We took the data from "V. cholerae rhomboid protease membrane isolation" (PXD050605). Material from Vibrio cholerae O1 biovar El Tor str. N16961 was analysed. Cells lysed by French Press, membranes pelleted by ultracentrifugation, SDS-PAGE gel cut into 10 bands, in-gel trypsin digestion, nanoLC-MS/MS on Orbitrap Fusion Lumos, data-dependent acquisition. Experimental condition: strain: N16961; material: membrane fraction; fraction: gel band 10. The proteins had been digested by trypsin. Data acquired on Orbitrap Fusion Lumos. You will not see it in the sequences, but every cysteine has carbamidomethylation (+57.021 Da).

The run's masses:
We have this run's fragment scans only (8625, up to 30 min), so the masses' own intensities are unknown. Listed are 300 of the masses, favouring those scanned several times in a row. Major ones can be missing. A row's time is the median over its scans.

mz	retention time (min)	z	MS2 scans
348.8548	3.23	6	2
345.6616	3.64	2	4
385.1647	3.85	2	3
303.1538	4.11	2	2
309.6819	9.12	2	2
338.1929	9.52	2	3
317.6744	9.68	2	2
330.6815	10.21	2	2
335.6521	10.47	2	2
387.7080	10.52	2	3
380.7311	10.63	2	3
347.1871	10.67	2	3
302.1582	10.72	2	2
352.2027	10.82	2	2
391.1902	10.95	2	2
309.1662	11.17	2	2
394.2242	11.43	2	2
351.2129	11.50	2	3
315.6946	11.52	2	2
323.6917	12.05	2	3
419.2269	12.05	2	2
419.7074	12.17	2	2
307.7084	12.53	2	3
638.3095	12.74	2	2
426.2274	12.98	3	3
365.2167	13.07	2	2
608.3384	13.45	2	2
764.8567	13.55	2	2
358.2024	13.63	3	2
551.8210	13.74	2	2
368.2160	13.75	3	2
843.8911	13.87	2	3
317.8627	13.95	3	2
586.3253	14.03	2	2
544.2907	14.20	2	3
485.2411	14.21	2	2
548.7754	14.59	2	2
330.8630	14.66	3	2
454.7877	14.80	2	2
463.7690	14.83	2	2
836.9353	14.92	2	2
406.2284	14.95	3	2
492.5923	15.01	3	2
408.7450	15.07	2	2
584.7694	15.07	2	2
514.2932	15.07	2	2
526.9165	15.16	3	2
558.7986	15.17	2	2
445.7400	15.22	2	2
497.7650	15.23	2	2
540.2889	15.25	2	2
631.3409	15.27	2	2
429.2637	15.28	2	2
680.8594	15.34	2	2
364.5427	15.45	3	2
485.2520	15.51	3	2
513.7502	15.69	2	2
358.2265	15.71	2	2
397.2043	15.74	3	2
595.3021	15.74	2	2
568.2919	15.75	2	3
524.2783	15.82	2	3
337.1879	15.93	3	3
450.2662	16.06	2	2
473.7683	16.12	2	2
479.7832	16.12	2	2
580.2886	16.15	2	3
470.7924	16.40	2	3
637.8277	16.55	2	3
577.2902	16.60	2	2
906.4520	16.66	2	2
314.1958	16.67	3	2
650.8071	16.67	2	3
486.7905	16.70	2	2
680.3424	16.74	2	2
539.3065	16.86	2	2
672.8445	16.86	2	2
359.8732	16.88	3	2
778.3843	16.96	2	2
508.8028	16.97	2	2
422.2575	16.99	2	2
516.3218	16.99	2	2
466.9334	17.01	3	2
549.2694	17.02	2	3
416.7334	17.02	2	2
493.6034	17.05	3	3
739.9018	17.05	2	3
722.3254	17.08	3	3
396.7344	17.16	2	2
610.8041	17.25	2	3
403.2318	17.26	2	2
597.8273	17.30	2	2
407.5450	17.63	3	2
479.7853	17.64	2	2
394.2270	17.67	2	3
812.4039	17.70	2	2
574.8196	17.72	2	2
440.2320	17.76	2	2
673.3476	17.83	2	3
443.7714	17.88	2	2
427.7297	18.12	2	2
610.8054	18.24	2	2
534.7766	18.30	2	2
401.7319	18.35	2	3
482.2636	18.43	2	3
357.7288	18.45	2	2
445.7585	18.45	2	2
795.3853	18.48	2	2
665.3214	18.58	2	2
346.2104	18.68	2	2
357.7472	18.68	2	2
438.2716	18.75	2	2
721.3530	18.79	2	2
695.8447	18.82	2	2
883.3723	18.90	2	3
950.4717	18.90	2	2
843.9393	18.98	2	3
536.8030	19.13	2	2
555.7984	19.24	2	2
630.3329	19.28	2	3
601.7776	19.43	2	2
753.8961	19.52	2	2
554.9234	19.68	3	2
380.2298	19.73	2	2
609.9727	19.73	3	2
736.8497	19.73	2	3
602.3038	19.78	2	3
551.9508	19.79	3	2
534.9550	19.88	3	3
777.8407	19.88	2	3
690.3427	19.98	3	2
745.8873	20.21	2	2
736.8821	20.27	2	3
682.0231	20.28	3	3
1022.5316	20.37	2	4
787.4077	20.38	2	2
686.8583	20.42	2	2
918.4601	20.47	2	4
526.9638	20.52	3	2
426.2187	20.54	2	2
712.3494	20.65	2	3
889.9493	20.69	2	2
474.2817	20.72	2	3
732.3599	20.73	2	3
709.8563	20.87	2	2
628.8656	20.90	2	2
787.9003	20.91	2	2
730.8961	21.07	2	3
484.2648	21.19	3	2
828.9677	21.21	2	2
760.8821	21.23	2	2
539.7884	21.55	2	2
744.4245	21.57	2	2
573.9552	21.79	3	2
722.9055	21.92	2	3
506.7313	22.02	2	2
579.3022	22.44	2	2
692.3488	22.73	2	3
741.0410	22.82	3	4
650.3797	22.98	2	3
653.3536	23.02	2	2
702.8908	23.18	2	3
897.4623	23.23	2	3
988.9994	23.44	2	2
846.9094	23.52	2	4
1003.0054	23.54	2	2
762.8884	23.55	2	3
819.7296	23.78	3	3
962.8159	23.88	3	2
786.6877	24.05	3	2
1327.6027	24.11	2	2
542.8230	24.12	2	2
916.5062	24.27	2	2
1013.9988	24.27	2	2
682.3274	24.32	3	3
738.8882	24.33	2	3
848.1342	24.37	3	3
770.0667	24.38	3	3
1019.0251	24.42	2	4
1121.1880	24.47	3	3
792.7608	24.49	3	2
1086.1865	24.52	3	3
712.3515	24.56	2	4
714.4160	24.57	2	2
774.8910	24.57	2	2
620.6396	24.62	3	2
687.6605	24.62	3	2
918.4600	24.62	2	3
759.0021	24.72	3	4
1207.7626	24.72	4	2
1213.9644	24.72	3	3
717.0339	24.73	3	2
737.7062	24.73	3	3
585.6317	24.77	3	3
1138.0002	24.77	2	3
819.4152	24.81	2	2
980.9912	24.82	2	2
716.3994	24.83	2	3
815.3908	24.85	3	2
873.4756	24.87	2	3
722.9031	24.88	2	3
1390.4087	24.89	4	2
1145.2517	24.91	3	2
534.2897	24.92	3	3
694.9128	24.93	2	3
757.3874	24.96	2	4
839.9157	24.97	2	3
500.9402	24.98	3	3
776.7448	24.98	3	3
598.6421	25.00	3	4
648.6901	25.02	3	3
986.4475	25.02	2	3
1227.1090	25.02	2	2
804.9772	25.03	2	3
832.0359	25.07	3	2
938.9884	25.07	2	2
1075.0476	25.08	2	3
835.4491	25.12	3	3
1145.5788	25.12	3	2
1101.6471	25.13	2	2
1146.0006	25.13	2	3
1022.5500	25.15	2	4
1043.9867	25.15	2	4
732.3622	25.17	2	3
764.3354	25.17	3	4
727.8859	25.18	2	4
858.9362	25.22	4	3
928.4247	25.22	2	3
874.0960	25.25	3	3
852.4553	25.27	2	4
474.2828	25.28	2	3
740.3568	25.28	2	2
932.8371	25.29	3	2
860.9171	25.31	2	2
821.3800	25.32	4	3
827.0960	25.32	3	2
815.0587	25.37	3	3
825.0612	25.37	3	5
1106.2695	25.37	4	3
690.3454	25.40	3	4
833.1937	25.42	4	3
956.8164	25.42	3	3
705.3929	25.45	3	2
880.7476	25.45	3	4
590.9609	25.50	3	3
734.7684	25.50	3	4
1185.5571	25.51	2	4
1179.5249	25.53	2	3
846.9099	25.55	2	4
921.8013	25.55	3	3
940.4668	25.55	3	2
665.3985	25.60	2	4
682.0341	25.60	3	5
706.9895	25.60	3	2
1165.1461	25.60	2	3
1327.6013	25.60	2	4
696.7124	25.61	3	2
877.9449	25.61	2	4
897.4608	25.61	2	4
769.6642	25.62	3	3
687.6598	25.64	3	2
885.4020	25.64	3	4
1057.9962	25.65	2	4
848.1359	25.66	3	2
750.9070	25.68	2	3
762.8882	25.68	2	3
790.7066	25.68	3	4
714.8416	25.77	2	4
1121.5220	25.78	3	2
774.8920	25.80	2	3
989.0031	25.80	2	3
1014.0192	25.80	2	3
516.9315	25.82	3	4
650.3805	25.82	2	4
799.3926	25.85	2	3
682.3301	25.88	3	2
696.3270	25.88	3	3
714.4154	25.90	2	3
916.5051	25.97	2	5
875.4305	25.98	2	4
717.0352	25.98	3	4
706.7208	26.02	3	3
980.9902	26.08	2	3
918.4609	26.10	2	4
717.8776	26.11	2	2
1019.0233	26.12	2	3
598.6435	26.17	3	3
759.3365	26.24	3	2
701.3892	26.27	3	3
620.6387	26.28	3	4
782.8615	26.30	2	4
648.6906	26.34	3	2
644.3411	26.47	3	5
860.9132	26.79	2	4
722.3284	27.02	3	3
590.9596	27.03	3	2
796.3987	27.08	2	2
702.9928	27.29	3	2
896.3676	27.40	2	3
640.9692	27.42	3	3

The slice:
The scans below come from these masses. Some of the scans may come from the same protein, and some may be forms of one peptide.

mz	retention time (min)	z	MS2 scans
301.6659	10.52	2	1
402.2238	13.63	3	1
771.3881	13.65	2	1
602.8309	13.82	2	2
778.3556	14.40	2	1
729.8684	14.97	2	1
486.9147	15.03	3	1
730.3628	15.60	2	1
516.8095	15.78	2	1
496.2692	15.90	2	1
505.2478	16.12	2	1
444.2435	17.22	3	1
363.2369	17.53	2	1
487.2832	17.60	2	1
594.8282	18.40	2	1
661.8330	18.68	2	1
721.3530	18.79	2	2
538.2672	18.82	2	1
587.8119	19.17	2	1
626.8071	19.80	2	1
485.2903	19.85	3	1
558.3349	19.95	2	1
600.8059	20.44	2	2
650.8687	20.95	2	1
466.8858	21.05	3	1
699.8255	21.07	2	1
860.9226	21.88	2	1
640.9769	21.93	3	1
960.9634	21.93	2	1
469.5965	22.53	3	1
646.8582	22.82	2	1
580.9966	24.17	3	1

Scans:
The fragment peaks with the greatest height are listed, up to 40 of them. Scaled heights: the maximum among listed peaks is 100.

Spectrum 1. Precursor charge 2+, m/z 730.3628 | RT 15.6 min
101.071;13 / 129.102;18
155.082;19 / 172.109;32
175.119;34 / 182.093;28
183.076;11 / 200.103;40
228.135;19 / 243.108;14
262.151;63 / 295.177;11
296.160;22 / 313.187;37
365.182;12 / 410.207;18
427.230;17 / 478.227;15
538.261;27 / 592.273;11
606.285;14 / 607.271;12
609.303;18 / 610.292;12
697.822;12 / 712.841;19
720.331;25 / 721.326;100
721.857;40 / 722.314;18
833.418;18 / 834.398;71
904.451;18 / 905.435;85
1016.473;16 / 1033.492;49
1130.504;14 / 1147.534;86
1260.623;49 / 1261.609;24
Top hit: QALNQAINETN(deam)SR
Match confidence: 0.95
Protein: MSHA biogenesis protein MshL (VC_0402, Q9KUV9)
Assigned peaks: 101.07: a1 | 172.11: a2 | 175.12: y1 | 182.09: b2-H2O | 183.08: b2-NH3 | 200.10: b2 | 228.14: internal-LN | 243.11: internal-NQ | 262.15: y2 | 295.18: b3-H2O | 296.16: b3-NH3 | 313.19: b3 | 410.21: b4-NH3 | 427.23: b4 | 478.23: y4 | 538.26: b5-NH3 | 607.27: y5 | 609.30: b6-NH3 | 834.40: y7 | 905.44: y8 | 1016.47: y9-NH3 | 1033.49: y9 | 1130.50: y10-NH3 | 1147.53: y10 | 1260.62: y11

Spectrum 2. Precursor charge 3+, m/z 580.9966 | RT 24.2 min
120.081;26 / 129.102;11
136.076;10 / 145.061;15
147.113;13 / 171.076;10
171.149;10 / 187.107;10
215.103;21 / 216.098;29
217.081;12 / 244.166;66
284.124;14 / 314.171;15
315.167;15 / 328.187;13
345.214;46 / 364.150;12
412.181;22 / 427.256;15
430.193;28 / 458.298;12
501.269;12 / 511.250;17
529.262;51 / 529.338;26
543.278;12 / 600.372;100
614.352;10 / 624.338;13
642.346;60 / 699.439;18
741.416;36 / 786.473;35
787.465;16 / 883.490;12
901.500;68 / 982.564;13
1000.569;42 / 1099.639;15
Top hit: SGAVDVIVVDSVAALTPK
Match confidence: 0.99
Protein: Protein RecA (recA, P45383)
Assigned peaks: 129.10: y1-H2O | 145.06: b2 | 147.11: y1 | 187.11: internal-SV | 215.10: internal-VD | 216.10: b3 | 244.17: y2 | 314.17: internal-VDV | 315.17: b4 | 328.19: y3-NH3 | 345.21: y3 | 412.18: b5-H2O | 427.26: internal-VDVI | 430.19: b5 | 458.30: y4 | 501.27: a6 | 511.25: b6-H2O | 529.26: b6 | 529.34: y5 | 600.37: y6 | 614.35: a7 | 624.34: b7-H2O | 642.35: b7 | 699.44: y7 | 741.42: b8 | 786.47: y8 | 883.49: y9-H2O | 901.50: y9 | 982.56: y10-H2O | 1000.57: y10 | 1099.64: y11

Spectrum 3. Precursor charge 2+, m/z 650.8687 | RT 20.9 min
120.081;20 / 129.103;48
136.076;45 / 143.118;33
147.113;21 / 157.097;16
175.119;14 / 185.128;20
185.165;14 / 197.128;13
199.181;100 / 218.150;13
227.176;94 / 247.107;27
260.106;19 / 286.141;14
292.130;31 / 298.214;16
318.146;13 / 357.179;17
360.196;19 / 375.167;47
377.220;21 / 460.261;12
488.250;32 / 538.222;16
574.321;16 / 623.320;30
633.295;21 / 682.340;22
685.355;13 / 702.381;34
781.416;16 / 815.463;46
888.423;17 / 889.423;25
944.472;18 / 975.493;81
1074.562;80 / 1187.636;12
Top hit: ILVCIQNEIAK
Match confidence: 0.99
Protein: Antitoxin protein TsiV3 (tsiV3, Q9KN41)
Assigned peaks: 129.10: y1-H2O | 147.11: y1 | 185.13: internal-IA | 199.18: a2 | 218.15: y2 | 227.18: b2 | 260.11: internal-VC | 357.18: internal-NEI | 488.25: y8^2 | 574.32: y5 | 685.36: y6-NH3 | 702.38: y6 | 815.46: y7 | 975.49: y8 | 1074.56: y9 | 1187.64: y10

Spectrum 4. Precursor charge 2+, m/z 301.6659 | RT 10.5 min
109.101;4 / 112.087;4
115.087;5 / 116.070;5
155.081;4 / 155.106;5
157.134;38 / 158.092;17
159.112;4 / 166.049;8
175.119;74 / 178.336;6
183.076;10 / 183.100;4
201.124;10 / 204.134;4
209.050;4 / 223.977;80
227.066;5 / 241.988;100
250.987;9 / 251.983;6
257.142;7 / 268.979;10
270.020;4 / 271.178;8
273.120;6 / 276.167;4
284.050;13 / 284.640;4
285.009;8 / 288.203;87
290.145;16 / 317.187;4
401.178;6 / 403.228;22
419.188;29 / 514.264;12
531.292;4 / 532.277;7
Top hit: no peptide assigned

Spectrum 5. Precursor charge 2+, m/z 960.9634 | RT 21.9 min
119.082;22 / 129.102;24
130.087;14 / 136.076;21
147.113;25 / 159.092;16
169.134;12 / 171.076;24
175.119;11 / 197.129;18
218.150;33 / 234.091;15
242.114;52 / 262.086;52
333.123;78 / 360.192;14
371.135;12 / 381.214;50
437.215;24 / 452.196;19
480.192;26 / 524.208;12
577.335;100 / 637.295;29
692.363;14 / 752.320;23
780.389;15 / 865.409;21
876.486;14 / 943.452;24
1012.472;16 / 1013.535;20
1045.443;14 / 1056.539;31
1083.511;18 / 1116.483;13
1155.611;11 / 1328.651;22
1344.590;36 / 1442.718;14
Top hit: TCAFIDAEHALDPVYAK
Match confidence: 0.99
Protein: Protein RecA (recA, P45383)
Assigned peaks: 129.10: y1-H2O | 130.09: y1-NH3 | 136.08: Imm-Y | 147.11: y1 | 169.13: internal-PV-CO | 197.13: internal-PV | 218.15: y2 | 234.09: a2 | 262.09: b2 | 333.12: b3 | 360.19: internal-PVY | 381.21: y3 | 437.22: internal-HALD | 452.20: a4 | 480.19: b4 | 577.34: y5 | 692.36: y6 | 876.49: y8 | 1013.54: y9 | 1045.44: b9 | 1116.48: b10 | 1328.65: y12 | 1344.59: b12

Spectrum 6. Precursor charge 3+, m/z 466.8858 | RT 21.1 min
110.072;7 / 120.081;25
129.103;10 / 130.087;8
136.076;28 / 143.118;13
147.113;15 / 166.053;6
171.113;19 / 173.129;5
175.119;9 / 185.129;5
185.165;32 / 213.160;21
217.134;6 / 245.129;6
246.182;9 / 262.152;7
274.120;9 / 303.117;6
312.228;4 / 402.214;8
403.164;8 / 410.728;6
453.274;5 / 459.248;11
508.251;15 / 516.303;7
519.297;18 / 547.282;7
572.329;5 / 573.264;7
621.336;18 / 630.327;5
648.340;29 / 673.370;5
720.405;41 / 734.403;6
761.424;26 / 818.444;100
Top hit: EGFYDNTLFHR
Match confidence: 0.90
Protein: Peptidyl-prolyl cis-trans isomerase (VC_1849, Q9KQZ8)
Assigned peaks: 110.07: Imm-H | 120.08: Imm-F | 136.08: Imm-Y | 175.12: y1 | 459.25: y3 | 572.33: y4 | 673.37: y5

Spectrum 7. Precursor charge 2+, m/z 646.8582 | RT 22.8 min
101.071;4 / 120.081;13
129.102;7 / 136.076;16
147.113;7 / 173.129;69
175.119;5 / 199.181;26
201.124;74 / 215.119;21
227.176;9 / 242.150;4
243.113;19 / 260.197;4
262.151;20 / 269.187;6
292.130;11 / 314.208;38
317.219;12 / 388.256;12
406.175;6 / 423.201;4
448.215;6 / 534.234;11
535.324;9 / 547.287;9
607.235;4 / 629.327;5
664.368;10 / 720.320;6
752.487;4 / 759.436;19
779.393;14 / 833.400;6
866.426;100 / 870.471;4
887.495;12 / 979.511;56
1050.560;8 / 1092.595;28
Top hit: SLLISDEFAGLK
Match confidence: 0.99
Protein: Negative modulator of initiation of replication (seqA, Q9KQA4)
Assigned peaks: 120.08: Imm-F | 129.10: y1-H2O | 147.11: y1 | 173.13: a2 | 199.18: internal-LL-CO | 201.12: b2 | 227.18: internal-LL | 242.15: internal-AGL | 260.20: y2 | 314.21: b3 | 317.22: y3 | 388.26: y4 | 535.32: y5 | 664.37: y6 | 779.39: y7 | 866.43: y8 | 979.51: y9 | 1092.60: y10

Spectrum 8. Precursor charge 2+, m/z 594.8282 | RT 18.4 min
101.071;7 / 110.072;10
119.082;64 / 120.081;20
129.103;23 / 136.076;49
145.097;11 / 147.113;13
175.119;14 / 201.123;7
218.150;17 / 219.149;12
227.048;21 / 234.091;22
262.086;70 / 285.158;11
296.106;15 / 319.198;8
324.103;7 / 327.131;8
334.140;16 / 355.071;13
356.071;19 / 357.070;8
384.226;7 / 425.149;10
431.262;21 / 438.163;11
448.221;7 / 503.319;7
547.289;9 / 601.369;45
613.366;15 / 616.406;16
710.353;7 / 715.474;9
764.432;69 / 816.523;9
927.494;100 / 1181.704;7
Top hit: unknown
Seems to contain ions of: TCYYGINVAK [z=2] - 147.11: y1 | 218.15: y2 | 262.09: b2 | 425.15: b3 | 431.26: y4 | 601.37: y6 | 764.43: y7 | 927.49: y8

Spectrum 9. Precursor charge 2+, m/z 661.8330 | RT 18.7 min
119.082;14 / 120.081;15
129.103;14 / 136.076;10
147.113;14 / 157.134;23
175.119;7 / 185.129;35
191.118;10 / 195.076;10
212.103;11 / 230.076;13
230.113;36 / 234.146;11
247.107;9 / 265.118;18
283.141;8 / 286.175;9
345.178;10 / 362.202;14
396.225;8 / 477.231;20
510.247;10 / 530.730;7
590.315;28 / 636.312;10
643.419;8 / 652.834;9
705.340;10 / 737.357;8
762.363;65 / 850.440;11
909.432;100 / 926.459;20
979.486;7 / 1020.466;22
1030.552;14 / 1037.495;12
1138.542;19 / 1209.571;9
Top hit: LATQFGDLDQSK
Match confidence: 0.99
Protein: tRNA sulfurtransferase (thiI, Q9KTK8)
Assigned peaks: 120.08: Imm-F | 129.10: y1-H2O | 147.11: y1 | 157.13: a2 | 185.13: b2 | 212.10: internal-TQ-H2O | 230.11: internal-TQ | 234.15: y2 | 286.18: b3 | 345.18: y3-NH3 | 362.20: y3 | 396.23: b4-H2O | 477.23: y4 | 510.25: y9-H2O^2 | 590.32: y5 | 652.83: precursor-H2O^2 | 705.34: y6 | 762.36: y7 | 909.43: y8 | 1020.47: y9-NH3 | 1037.50: y9 | 1138.54: y10 | 1209.57: y11

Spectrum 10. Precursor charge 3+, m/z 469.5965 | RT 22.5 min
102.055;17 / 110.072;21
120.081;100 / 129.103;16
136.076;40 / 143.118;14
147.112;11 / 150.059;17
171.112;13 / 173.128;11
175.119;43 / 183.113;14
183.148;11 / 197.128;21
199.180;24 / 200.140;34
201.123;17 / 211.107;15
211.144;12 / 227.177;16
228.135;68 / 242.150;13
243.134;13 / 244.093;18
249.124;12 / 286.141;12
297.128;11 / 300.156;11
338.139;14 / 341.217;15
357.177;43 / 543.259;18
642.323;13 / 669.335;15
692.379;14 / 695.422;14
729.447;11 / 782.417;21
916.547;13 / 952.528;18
Top hit: INVQGLLEDLHR
Match confidence: 0.90
Protein: 5-carboxymethyl-2-hydroxymuconate delta isomerase, putative (VC_2669, Q9KNR2)
Assigned peaks: 102.06: Imm-E | 110.07: Imm-H | 175.12: y1 | 200.14: a2 | 211.11: b2-NH3 | 228.14: b2 | 669.34: y5 | 782.42: y6 | 952.53: y8

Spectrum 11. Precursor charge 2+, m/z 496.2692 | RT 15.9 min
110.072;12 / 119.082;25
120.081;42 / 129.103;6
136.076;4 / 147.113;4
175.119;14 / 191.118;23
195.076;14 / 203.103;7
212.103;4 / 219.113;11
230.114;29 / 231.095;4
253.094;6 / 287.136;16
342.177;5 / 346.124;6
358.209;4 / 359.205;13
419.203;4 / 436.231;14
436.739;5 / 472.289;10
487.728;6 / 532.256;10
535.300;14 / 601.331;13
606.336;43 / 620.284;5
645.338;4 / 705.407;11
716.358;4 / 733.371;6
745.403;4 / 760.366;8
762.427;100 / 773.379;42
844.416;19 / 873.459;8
Top hit: TQGVAVFNR
Match confidence: 0.99
Protein: tRNA sulfurtransferase (thiI, Q9KTK8)
Assigned peaks: 120.08: Imm-F | 175.12: y1 | 212.10: b2-H2O | 230.11: b2 | 287.14: b3 | 419.20: y3-NH3 | 436.23: y3 | 535.30: y4 | 606.34: y5 | 705.41: y6 | 745.40: y7-NH3 | 762.43: y7 | 873.46: y8-NH3
Apparently also in the isolation window: FAGDELPSR [z=2] - 219.11: b2 | 359.21: y3 | 472.29: y4 | 601.33: y5 | 716.36: y6 | 773.38: y7 | 844.42: y8

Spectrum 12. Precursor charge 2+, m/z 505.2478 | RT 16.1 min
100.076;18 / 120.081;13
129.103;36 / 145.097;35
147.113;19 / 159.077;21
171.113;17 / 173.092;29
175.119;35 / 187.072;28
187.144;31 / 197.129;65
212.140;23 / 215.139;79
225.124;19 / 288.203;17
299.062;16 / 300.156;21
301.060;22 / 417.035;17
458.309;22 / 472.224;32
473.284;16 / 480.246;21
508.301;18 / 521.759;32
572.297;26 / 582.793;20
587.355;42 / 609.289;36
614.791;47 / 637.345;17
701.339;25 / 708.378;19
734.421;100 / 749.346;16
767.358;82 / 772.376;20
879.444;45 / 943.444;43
Top hit: EIGTEDFAK
Match confidence: 0.99
Protein: tRNA sulfurtransferase (thiI, Q9KTK8)
Assigned peaks: 120.08: Imm-F | 129.10: y1-H2O | 147.11: y1 | 215.14: a2 | 225.12: b2-H2O | 300.16: b3 | 480.25: y4 | 609.29: y5 | 749.35: y7-H2O | 767.36: y7
Apparently also in the isolation window: ATIGEVGNAEHM(ox)LR [z=3] - 173.09: b2 | 175.12: y1 | 288.20: y2 | 572.30: y4 | 701.34: y5 | 772.38: y6 | 943.44: y8

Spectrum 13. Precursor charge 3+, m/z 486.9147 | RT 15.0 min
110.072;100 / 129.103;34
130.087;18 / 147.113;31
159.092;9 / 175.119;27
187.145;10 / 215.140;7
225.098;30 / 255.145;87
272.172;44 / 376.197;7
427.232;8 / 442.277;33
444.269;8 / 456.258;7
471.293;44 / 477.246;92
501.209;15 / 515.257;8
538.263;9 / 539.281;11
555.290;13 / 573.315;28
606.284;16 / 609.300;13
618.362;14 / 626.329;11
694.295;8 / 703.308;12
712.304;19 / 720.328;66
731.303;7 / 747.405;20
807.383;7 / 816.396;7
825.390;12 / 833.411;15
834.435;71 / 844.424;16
Against scan 1, this peptide measures about 0.99 Da lighter. The peaks in common include scan 1's b4 and y1. Moved by the same mass: that scan's y4 to 477.25, y5 to 606.28, y7 to 833.41.
Top hit: QALNQAINETNSR
Match confidence: 0.99
Protein: MSHA biogenesis protein MshL (VC_0402, Q9KUV9)
Assigned peaks: 175.12: y1 | 376.20: y3 | 427.23: b4 | 477.25: y4 | 538.26: b5-NH3 | 555.29: b5 | 606.28: y5 | 609.30: b6-NH3 | 626.33: b6 | 703.31: y6-NH3 | 720.33: y6 | 816.40: y7-NH3 | 833.41: y7
Apparently also in the isolation window: HSEFPGGLK [z=2] - 147.11: y1 | 225.10: b2 | 471.29: y5 | 501.21: b4 | 618.36: y6 | 712.30: b7 | 747.41: y7 | 825.39: b8 | 834.44: y8

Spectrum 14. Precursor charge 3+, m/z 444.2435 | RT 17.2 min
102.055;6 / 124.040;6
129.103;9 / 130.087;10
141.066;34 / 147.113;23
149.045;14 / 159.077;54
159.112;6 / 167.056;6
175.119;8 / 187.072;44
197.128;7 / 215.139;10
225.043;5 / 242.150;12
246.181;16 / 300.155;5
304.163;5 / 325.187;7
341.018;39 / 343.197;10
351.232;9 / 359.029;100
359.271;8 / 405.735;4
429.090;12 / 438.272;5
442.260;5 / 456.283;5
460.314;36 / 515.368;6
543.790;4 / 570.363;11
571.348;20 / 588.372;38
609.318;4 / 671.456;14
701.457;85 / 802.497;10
Top hit: IDDGQMGVVLKR
Match confidence: 0.90
Protein: tRNA sulfurtransferase (thiI, Q9KTK8)
Assigned peaks: 175.12: y1 | 515.37: y4 | 609.32: y11^2 | 671.46: y6 | 802.50: y7

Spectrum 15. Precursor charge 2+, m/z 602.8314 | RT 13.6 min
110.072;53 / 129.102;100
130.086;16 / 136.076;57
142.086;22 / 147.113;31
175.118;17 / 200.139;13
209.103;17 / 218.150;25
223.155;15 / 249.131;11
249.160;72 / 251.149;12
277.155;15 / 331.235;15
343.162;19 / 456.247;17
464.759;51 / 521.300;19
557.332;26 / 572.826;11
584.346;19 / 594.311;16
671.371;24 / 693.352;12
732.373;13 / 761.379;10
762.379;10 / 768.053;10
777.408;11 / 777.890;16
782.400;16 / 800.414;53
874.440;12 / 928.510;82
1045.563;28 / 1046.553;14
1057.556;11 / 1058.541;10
Top hit: YLKENPEIAK
Match confidence: 0.99
Protein: Protein RecA (recA, P45383)
Assigned peaks: 129.10: y1-H2O | 130.09: y1-NH3 | 136.08: Imm-Y | 147.11: y1 | 200.14: y2-H2O | 218.15: y2 | 249.16: a2 | 277.16: b2 | 331.24: y3 | 456.25: y8-NH3^2 | 464.76: y8^2 | 521.30: y9^2 | 557.33: y5 | 671.37: y6 | 782.40: y7-H2O | 800.41: y7 | 874.44: b7 | 928.51: y8 | 1058.54: b9

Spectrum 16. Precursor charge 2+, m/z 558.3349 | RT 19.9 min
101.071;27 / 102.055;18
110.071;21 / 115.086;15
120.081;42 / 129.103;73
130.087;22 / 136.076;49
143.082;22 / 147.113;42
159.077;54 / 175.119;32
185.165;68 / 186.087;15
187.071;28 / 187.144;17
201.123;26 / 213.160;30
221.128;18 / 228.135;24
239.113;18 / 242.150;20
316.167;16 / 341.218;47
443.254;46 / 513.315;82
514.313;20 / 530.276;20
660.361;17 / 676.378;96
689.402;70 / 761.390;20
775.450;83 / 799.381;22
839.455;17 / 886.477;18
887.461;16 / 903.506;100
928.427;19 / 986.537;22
Top hit: VIQVYPAGLR
Match confidence: 0.85
Other candidates: other - 0.15
Protein: MSHA biogenesis protein MshL (VC_0402, Q9KUV9)
Assigned peaks: 101.07: Imm-Q | 136.08: Imm-Y | 175.12: y1 | 185.17: a2 | 213.16: b2 | 228.14: internal-QV | 242.15: internal-IQ | 341.22: b3 | 513.32: y5 | 676.38: y6 | 775.45: y7 | 886.48: y8-NH3 | 903.51: y8

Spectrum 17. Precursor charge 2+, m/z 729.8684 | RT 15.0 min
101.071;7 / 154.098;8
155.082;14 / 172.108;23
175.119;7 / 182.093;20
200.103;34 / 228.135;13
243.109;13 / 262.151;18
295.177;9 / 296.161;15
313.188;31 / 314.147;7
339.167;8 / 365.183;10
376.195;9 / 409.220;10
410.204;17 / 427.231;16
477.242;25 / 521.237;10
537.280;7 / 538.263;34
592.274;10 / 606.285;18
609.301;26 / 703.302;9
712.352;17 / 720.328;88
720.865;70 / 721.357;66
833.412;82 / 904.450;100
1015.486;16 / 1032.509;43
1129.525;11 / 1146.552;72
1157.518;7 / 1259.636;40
The same neutral mass as scan 13, in a different charge state and at about the same time. Shared peaks include that scan's b4, y1, y3, y4, y5, y6 and y7.
Top hit: QALNQAINETNSR
Match confidence: 0.99
Protein: MSHA biogenesis protein MshL (VC_0402, Q9KUV9)
Assigned peaks: 101.07: a1 | 172.11: a2 | 175.12: y1 | 182.09: b2-H2O | 200.10: b2 | 228.14: internal-LN | 243.11: internal-NQ | 262.15: y2 | 295.18: b3-H2O | 296.16: b3-NH3 | 313.19: b3 | 314.15: internal-NQA | 376.20: y3 | 409.22: b4-H2O | 410.20: b4-NH3 | 427.23: b4 | 477.24: y4 | 537.28: b5-H2O | 538.26: b5-NH3 | 606.29: y5 | 609.30: b6-NH3 | 703.30: y6-NH3 | 720.33: y6 | 720.87: precursor-H2O^2 | 721.36: precursor-NH3^2 | 833.41: y7 | 904.45: y8 | 1015.49: y9-NH3 | 1032.51: y9 | 1129.53: y10-NH3 | 1146.55: y10 | 1259.64: y11

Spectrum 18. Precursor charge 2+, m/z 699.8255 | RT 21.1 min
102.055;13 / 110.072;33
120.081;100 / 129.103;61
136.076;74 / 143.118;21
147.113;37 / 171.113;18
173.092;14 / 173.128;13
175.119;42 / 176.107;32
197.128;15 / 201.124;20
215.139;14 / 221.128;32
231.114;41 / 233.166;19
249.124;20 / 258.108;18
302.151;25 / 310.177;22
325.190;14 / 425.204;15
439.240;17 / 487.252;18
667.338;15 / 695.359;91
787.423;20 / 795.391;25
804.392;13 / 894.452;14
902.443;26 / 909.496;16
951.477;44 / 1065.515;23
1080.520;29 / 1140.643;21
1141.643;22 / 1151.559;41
Top hit: EGFYDNTLFHR
Match confidence: 0.90
Protein: Peptidyl-prolyl cis-trans isomerase (VC_1849, Q9KQZ8)
Assigned peaks: 102.06: a1 | 110.07: Imm-H | 120.08: Imm-F | 136.08: Imm-Y | 175.12: y1 | 787.42: y6 | 902.44: y7 | 1065.52: y8
Apparently also in the isolation window: FTAEGVQEIDYK [z=2] - 147.11: y1 | 249.12: b2 | 310.18: y2 | 425.20: y3 | 795.39: y6 | 894.45: y7 | 951.48: y8 | 1080.52: y9 | 1151.56: y10

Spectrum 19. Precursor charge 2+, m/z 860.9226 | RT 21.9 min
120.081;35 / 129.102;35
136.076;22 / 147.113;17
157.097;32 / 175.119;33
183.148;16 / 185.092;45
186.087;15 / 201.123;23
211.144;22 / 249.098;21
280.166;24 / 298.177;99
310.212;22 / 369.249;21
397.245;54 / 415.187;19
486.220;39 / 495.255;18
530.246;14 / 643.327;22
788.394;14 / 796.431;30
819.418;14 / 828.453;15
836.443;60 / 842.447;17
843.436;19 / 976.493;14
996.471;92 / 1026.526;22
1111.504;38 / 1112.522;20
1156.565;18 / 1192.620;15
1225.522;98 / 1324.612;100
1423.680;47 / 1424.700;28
Top hit: SPIVVNDCPGFFVNR
Match confidence: 0.90
Protein: Fatty acid oxidation complex subunit alpha (fadB, Q9KNI1)
Assigned peaks: 120.08: Imm-F | 157.10: a2 | 175.12: y1 | 183.15: internal-PI-CO | 185.09: b2 | 211.14: internal-PI | 280.17: b3-H2O | 298.18: b3 | 310.21: internal-PIV | 369.25: a4 | 397.25: b4 | 819.42: y7-NH3 | 836.44: y7 | 996.47: y8 | 1111.50: y9 | 1324.61: y11 | 1423.68: y12

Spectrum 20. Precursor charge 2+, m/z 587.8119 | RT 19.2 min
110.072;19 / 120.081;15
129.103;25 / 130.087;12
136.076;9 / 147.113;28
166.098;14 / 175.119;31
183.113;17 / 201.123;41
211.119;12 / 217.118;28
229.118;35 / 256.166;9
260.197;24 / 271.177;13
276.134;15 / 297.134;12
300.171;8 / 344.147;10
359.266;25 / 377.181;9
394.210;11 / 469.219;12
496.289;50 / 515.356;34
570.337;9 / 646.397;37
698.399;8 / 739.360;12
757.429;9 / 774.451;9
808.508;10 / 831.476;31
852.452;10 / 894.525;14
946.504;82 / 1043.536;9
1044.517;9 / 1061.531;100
Against scan 14, the neutral mass is about 156.10 Da lighter. Shifted by that mass: that scan's y4 to 359.27 (y3 here), y6 to 515.36 (y5 here), y7 to 646.40 (y6 here).
Top hit: IDDGQMGVVLK
Match confidence: 0.99
Protein: tRNA sulfurtransferase (thiI, Q9KTK8)
Assigned peaks: 129.10: y1-H2O | 130.09: y1-NH3 | 147.11: y1 | 201.12: a2 | 229.12: b2 | 256.17: internal-GVV | 260.20: y2 | 344.15: b3 | 359.27: y3 | 515.36: y5 | 646.40: y6 | 757.43: y7-NH3 | 774.45: y7 | 831.48: y8 | 946.50: y9 | 1061.53: y10

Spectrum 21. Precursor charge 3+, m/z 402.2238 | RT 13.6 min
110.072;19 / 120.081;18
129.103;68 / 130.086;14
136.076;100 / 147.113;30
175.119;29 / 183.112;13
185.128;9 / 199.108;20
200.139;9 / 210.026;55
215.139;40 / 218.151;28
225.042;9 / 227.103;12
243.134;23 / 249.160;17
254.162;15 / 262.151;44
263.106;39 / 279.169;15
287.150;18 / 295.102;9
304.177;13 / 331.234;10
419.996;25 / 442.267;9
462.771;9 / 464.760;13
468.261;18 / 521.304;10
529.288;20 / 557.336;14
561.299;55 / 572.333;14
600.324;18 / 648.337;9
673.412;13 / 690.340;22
The same neutral mass as scan 15, in a different charge state and at about the same time. Shared peaks include that scan's y1, y2, y3, y5, y8^2 and y9^2.
Top hit: YLKENPEIAK
Match confidence: 0.99
Protein: Protein RecA (recA, P45383)
Assigned peaks: 129.10: y1-H2O | 130.09: y1-NH3 | 136.08: Imm-Y | 147.11: y1 | 200.14: y2-H2O | 218.15: y2 | 249.16: a2 | 279.17: y5^2 | 331.23: y3 | 442.27: y4-H2O | 464.76: y8^2 | 521.30: y9^2 | 557.34: y5 | 648.34: b5

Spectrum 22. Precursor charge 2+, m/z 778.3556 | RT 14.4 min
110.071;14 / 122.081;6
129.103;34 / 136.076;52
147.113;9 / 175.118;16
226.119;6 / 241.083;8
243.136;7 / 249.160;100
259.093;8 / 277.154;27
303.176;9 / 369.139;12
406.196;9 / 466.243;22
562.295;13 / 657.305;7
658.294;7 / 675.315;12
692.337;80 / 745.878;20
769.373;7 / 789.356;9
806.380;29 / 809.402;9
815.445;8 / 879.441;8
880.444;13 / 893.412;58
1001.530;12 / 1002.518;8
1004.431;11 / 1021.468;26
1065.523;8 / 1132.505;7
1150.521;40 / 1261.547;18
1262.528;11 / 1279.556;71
Top hit: YIEEQSNPEYQR
Match confidence: 0.99
Protein: Protein ApaG (apaG, Q9KUS3)
Assigned peaks: 136.08: Imm-Y | 175.12: y1 | 241.08: internal-EE-H2O | 243.14: internal-IE | 249.16: a2 | 259.09: internal-EE | 277.15: b2 | 303.18: y2 | 406.20: b3 | 466.24: y3 | 675.32: y5-NH3 | 692.34: y5 | 789.36: y6-NH3 | 806.38: y6 | 893.41: y7 | 1004.43: y8-NH3 | 1021.47: y8 | 1132.51: y9-H2O | 1150.52: y9 | 1261.55: y10-H2O | 1262.53: y10-NH3 | 1279.56: y10

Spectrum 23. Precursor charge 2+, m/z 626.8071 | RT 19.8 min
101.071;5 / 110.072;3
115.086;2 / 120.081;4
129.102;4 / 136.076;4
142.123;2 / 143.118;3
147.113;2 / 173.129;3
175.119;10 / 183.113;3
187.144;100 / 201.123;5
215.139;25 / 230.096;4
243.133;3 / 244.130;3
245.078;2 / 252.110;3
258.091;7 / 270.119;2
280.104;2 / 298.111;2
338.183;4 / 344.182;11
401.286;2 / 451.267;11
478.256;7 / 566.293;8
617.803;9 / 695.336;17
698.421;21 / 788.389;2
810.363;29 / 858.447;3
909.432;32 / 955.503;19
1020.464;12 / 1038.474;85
Top hit: TIEVDEDLYR
Match confidence: 0.99
Protein: Negative modulator of initiation of replication (seqA, Q9KQA4)
Assigned peaks: 136.08: Imm-Y | 175.12: y1 | 187.14: a2 | 215.14: b2 | 243.13: internal-IE | 245.08: internal-DE | 338.18: y2 | 344.18: b3 | 451.27: y3 | 566.29: y4 | 617.80: precursor-H2O^2 | 695.34: y5 | 810.36: y6 | 909.43: y7 | 1020.46: y8-H2O | 1038.47: y8

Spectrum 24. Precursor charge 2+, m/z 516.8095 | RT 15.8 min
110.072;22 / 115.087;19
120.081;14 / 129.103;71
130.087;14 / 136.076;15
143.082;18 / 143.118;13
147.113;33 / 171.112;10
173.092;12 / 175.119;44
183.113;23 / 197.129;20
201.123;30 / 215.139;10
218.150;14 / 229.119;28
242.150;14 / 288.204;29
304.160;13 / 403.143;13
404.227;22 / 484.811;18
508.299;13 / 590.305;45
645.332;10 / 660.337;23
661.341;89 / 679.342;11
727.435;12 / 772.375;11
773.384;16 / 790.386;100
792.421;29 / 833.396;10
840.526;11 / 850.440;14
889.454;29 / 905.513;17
Top hit: KLM(ox)EILAAK
Match confidence: 0.90
Protein: 5-carboxymethyl-2-hydroxymuconate delta isomerase, putative (VC_2669, Q9KNR2)
Assigned peaks: 129.10: y1-H2O | 130.09: y1-NH3 | 147.11: y1 | 201.12: y2-NH3 | 218.15: y2 | 484.81: precursor-CH4SO^2 | 508.30: precursor-NH3^2 | 727.44: y7-CH4SO
Apparently also in the isolation window: AAVEAWTQR [z=2] - 143.08: b2 | 175.12: y1 | 242.15: b3 | 404.23: y3 | 590.31: y4 | 661.34: y5 | 790.39: y6 | 889.45: y7

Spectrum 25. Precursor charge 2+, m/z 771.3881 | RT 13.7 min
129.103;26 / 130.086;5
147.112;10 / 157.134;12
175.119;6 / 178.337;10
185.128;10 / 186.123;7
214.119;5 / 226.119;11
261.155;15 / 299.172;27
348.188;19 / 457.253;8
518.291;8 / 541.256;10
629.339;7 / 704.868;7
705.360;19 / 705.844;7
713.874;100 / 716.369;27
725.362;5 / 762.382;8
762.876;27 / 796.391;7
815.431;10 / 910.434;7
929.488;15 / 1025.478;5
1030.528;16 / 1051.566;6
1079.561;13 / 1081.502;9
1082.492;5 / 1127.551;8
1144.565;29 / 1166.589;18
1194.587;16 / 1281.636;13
Top hit: DPIRNEANNGLSNK
Match confidence: 0.99
Protein: Peptidyl-prolyl cis-trans isomerase (VC_1849, Q9KQZ8)
Assigned peaks: 129.10: y1-H2O | 130.09: y1-NH3 | 147.11: y1 | 261.16: y2 | 348.19: y3 | 518.29: y5 | 541.26: b10^2 | 704.87: y13-H2O^2 | 705.36: y13-NH3^2 | 713.87: y13^2 | 725.36: b6 | 762.38: precursor-H2O^2 | 762.88: precursor-NH3^2 | 796.39: b7 | 910.43: b8 | 1081.50: b10 | 1166.59: a11 | 1194.59: b11 | 1281.64: b12

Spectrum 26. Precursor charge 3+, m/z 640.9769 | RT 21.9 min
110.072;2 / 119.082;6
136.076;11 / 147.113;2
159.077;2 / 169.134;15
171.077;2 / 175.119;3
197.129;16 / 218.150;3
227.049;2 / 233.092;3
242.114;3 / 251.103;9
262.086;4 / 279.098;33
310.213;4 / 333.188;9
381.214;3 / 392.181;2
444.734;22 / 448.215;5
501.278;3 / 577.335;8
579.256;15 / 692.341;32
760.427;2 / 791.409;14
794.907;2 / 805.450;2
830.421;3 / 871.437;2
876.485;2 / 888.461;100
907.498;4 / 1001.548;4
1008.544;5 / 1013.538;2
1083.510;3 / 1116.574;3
The same neutral mass as scan 5, at another charge and at about the same time. Shared peaks include that scan's b2, y1, y2, y3, y5, y8 and y9.
Top hit: TCAFIDAEHALDPVYAK
Match confidence: 0.90
Protein: Protein RecA (recA, P45383)
Assigned peaks: 110.07: Imm-H | 136.08: Imm-Y | 147.11: y1 | 218.15: y2 | 262.09: b2 | 381.21: y3 | 577.34: y5 | 794.91: y14^2 | 805.45: y7 | 830.42: y15^2 | 876.49: y8 | 1013.54: y9
Apparently also in the isolation window: YDIPVIMDSAR [z=2] - 175.12: y1 | 279.10: b2 | 333.19: y3 | 392.18: b3 | 448.22: y4 | 579.26: y5 | 692.34: y6 | 791.41: y7 | 888.46: y8 | 1001.55: y9 | 1116.57: y10

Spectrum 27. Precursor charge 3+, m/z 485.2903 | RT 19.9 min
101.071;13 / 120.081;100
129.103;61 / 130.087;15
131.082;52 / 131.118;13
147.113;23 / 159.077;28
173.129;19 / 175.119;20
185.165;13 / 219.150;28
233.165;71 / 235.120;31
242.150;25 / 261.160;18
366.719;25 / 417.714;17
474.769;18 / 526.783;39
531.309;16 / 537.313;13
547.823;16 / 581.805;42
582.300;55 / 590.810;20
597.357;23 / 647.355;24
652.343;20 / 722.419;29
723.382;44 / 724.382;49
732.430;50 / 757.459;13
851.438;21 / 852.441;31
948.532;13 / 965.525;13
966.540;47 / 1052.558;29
Top hit: FIVKPHPEIFVK
Match confidence: 0.99
Protein: tRNA sulfurtransferase (thiI, Q9KTK8)
Assigned peaks: 120.08: Imm-F | 129.10: y1-H2O | 130.09: y1-NH3 | 147.11: y1 | 233.17: a2 | 261.16: b2 | 366.72: y6^2 | 474.77: b8^2 | 531.31: b9^2 | 547.82: y9^2 | 597.36: y10^2 | 732.43: y6 | 948.53: b8 | 966.54: y8

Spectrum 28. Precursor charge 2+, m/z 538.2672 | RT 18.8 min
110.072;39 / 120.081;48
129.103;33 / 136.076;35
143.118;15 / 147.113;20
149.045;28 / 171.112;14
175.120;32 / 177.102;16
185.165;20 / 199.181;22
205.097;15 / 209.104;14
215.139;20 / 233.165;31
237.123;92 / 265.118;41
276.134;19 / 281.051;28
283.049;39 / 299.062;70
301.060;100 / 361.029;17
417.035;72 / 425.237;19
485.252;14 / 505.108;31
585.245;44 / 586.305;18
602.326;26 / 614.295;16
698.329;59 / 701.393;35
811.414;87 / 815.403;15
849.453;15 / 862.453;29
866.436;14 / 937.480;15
Top hit: TYLLYCSR
Match confidence: 0.99
Protein: tRNA sulfurtransferase (thiI, Q9KTK8)
Assigned peaks: 136.08: Imm-Y | 175.12: y1 | 237.12: a2 | 265.12: b2 | 585.25: y4 | 698.33: y5 | 811.41: y6

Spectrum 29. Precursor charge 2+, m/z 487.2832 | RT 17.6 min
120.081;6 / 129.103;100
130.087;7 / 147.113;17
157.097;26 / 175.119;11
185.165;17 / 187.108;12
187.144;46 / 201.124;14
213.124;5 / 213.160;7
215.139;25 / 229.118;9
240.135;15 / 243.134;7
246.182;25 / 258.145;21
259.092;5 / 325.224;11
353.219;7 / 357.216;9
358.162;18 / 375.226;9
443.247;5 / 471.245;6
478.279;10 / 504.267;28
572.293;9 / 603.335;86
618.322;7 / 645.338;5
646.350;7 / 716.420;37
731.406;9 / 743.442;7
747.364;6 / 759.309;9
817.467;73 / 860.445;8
Top hit: GVTLVEEVK
Match confidence: 0.99
Protein: Protease, insulinase family/protease, insulinase family (VC_0554, Q9KUG7)
Assigned peaks: 129.10: a2 | 130.09: y1-NH3 | 147.11: y1 | 157.10: b2 | 185.17: internal-LV-CO | 187.14: internal-TL-CO | 201.12: internal-VT | 213.16: internal-LV | 215.14: internal-TL | 229.12: internal-VE | 240.14: b3-H2O | 246.18: y2 | 258.15: b3 | 259.09: internal-EE | 353.22: b4-H2O | 357.22: y3-H2O | 358.16: internal-VEE | 375.23: y3 | 471.25: internal-LVEE | 478.28: precursor-H2O^2 | 504.27: y4 | 603.34: y5 | 716.42: y6 | 817.47: y7
Apparently also in the isolation window: IEISELNR [z=2] - 175.12: y1 | 243.13: b2 | 443.25: b4 | 572.29: b5 | 618.32: y5 | 731.41: y6 | 860.45: y7

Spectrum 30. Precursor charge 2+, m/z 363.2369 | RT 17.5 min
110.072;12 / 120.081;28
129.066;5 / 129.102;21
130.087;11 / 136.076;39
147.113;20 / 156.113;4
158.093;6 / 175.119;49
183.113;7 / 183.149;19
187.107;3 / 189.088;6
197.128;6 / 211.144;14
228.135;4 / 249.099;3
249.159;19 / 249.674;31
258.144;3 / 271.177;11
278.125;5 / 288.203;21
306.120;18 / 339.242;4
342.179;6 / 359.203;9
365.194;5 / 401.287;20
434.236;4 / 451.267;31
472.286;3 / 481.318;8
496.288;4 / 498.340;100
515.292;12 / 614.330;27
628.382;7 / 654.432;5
Top hit: AGVPLLR
Match confidence: 0.99
Protein: MSHA biogenesis protein MshG (VC_0406, Q9KUV6)
Assigned peaks: 129.07: b2 | 158.09: y1-NH3 | 175.12: y1 | 183.15: internal-PL-CO | 197.13: internal-VP | 211.14: internal-PL | 228.14: b3 | 249.67: y4^2 | 271.18: y2-NH3 | 288.20: y2 | 401.29: y3 | 481.32: y4-NH3 | 498.34: y4 | 654.43: y6

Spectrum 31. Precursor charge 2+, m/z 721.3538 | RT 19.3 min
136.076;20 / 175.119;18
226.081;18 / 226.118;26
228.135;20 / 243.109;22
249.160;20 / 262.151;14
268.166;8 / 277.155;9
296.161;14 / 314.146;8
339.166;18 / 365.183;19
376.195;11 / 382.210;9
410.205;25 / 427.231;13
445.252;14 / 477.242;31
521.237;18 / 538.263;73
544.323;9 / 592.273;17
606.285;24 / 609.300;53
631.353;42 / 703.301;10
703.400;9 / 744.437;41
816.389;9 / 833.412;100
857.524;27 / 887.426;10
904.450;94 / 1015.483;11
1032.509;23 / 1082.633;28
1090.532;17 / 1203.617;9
Relative to scan 17, this peptide measures about 17.03 Da lighter. The peaks in common include that scan's y1, y2, y3, y4, y5, y7, y8 and y9. Moved by the same mass: that scan's b3 to 296.16, b4 to 410.21.
Top hit: (pyro)-QALNQAINETNSR
Match confidence: 0.99
Protein: MSHA biogenesis protein MshL (VC_0402, Q9KUV9)
Assigned peaks: 175.12: y1 | 228.14: internal-LN | 243.11: internal-NQ | 262.15: y2 | 268.17: a3 | 296.16: b3 | 314.15: internal-NQA | 376.20: y3 | 382.21: a4 | 410.21: b4 | 427.23: internal-ALNQ | 477.24: y4 | 521.24: b5-NH3 | 538.26: b5 | 592.27: b6-NH3 | 606.29: y5 | 609.30: b6 | 703.30: y6-NH3 | 816.39: y7-NH3 | 833.41: y7 | 887.43: y8-NH3 | 904.45: y8 | 1015.48: y9-NH3 | 1032.51: y9
Apparently also in the isolation window: ENDPQLLSVAAQR [z=2] - 445.25: y4 | 544.32: y5 | 631.35: y6 | 744.44: y7 | 857.52: y8 | 1082.63: y10

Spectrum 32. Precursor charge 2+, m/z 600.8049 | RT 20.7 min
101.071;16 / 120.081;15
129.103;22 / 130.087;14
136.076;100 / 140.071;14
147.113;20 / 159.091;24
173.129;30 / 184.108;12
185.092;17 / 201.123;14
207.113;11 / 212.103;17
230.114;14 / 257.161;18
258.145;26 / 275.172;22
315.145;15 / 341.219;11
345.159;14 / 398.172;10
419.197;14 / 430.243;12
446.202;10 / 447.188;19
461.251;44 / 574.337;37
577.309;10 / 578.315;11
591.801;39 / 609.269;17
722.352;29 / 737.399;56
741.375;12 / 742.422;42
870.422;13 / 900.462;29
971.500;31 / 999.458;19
Top hit: QTAYYLWQK
Match confidence: 0.99
Protein: tRNA sulfurtransferase (thiI, Q9KTK8)
Assigned peaks: 101.07: a1 | 129.10: y1-H2O | 130.09: y1-NH3 | 136.08: Imm-Y | 147.11: y1 | 159.09: Imm-W | 212.10: b2-H2O | 230.11: b2 | 257.16: y2-H2O | 258.15: y2-NH3 | 275.17: y2 | 315.15: internal-WQ | 398.17: internal-AYY | 446.20: b4-H2O | 447.19: b4-NH3 | 461.25: y3 | 574.34: y4 | 591.80: precursor-H2O^2 | 609.27: b5-H2O | 722.35: b6-H2O | 737.40: y5 | 900.46: y6 | 971.50: y7

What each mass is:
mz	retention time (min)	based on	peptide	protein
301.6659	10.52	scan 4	unknown	-
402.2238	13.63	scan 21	YLKENPEIAK	recA
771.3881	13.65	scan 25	DPIRNEANNGLSNK	Peptidyl-prolyl cis-trans isomerase (Q9KQZ8)
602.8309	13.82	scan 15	YLKENPEIAK	recA
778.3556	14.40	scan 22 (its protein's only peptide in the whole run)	YIEEQSNPEYQR	apaG (rests on one peptide)
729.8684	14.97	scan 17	QALNQAINETNSR	MSHA biogenesis protein MshL (Q9KUV9)
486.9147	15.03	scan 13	QALNQAINETNSR	MSHA biogenesis protein MshL (Q9KUV9)
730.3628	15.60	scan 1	QALNQAINETN(deam)SR	MSHA biogenesis protein MshL (Q9KUV9)
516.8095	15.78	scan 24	KLM(ox)EILAAK	5-carboxymethyl-2-hydroxymuconate delta isomerase, putative (Q9KNR2)
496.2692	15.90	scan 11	TQGVAVFNR	thiI
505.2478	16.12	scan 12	EIGTEDFAK	thiI
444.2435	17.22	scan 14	IDDGQMGVVLKR	thiI
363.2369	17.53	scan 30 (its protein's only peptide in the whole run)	AGVPLLR	MSHA biogenesis protein MshG (Q9KUV6) (rests on one peptide)
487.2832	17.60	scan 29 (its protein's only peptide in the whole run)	GVTLVEEVK	Protease, insulinase family/protease, insulinase family (Q9KUG7) (rests on one peptide)
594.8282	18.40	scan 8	unknown	-
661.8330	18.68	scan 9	LATQFGDLDQSK	thiI
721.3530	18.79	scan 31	(pyro)-QALNQAINETNSR	MSHA biogenesis protein MshL (Q9KUV9)
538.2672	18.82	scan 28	TYLLYCSR	thiI
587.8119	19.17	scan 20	IDDGQMGVVLK	thiI
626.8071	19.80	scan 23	TIEVDEDLYR	seqA
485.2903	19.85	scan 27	FIVKPHPEIFVK	thiI
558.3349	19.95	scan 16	VIQVYPAGLR	MSHA biogenesis protein MshL (Q9KUV9)
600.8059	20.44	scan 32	QTAYYLWQK	thiI
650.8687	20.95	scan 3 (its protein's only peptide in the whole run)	ILVCIQNEIAK	tsiV3 (rests on one peptide)
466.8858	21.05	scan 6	EGFYDNTLFHR	Peptidyl-prolyl cis-trans isomerase (Q9KQZ8)
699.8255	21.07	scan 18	EGFYDNTLFHR	Peptidyl-prolyl cis-trans isomerase (Q9KQZ8)
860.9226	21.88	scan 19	SPIVVNDCPGFFVNR	fadB
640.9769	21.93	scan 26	TCAFIDAEHALDPVYAK	recA
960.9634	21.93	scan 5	TCAFIDAEHALDPVYAK	recA
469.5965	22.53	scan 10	INVQGLLEDLHR	5-carboxymethyl-2-hydroxymuconate delta isomerase, putative (Q9KNR2)
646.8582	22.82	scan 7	SLLISDEFAGLK	seqA
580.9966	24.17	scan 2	SGAVDVIVVDSVAALTPK	recA

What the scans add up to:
- Scans 1, 13, 16, 17 and 31: 2 peptides of MSHA biogenesis protein MshL (VC_0402, Q9KUV9). These scans cover residues 28-40 and 135-144 of its 559 residues.
- Scans 2, 5, 15, 21 and 26: 3 peptides of Protein RecA (recA, P45383). These scans cover residues 88-104, 134-151 and 307-316 of its 354 residues.
- Scans 6, 18 and 25: 2 peptides of Peptidyl-prolyl cis-trans isomerase (VC_1849, Q9KQZ8). These scans cover residues 33-43 and 66-79 of its 164 residues.
- Scans 7 and 23: 2 peptides of Negative modulator of initiation of replication (seqA, Q9KQA4). These scans cover residues 3-12 and 71-82 of its 177 residues.
- Scans 9, 11, 12, 14, 20, 27, 28 and 32: 8 peptides of tRNA sulfurtransferase (thiI, Q9KTK8). These scans cover residues 3-14, 38-46, 222-230, 255-266, 330-338 and 440-459 of its 483 residues.
- Scans 10 and 24: 2 peptides of 5-carboxymethyl-2-hydroxymuconate delta isomerase, putative (VC_2669, Q9KNR2). These scans cover residues 16-27 and 83-91 of its 116 residues.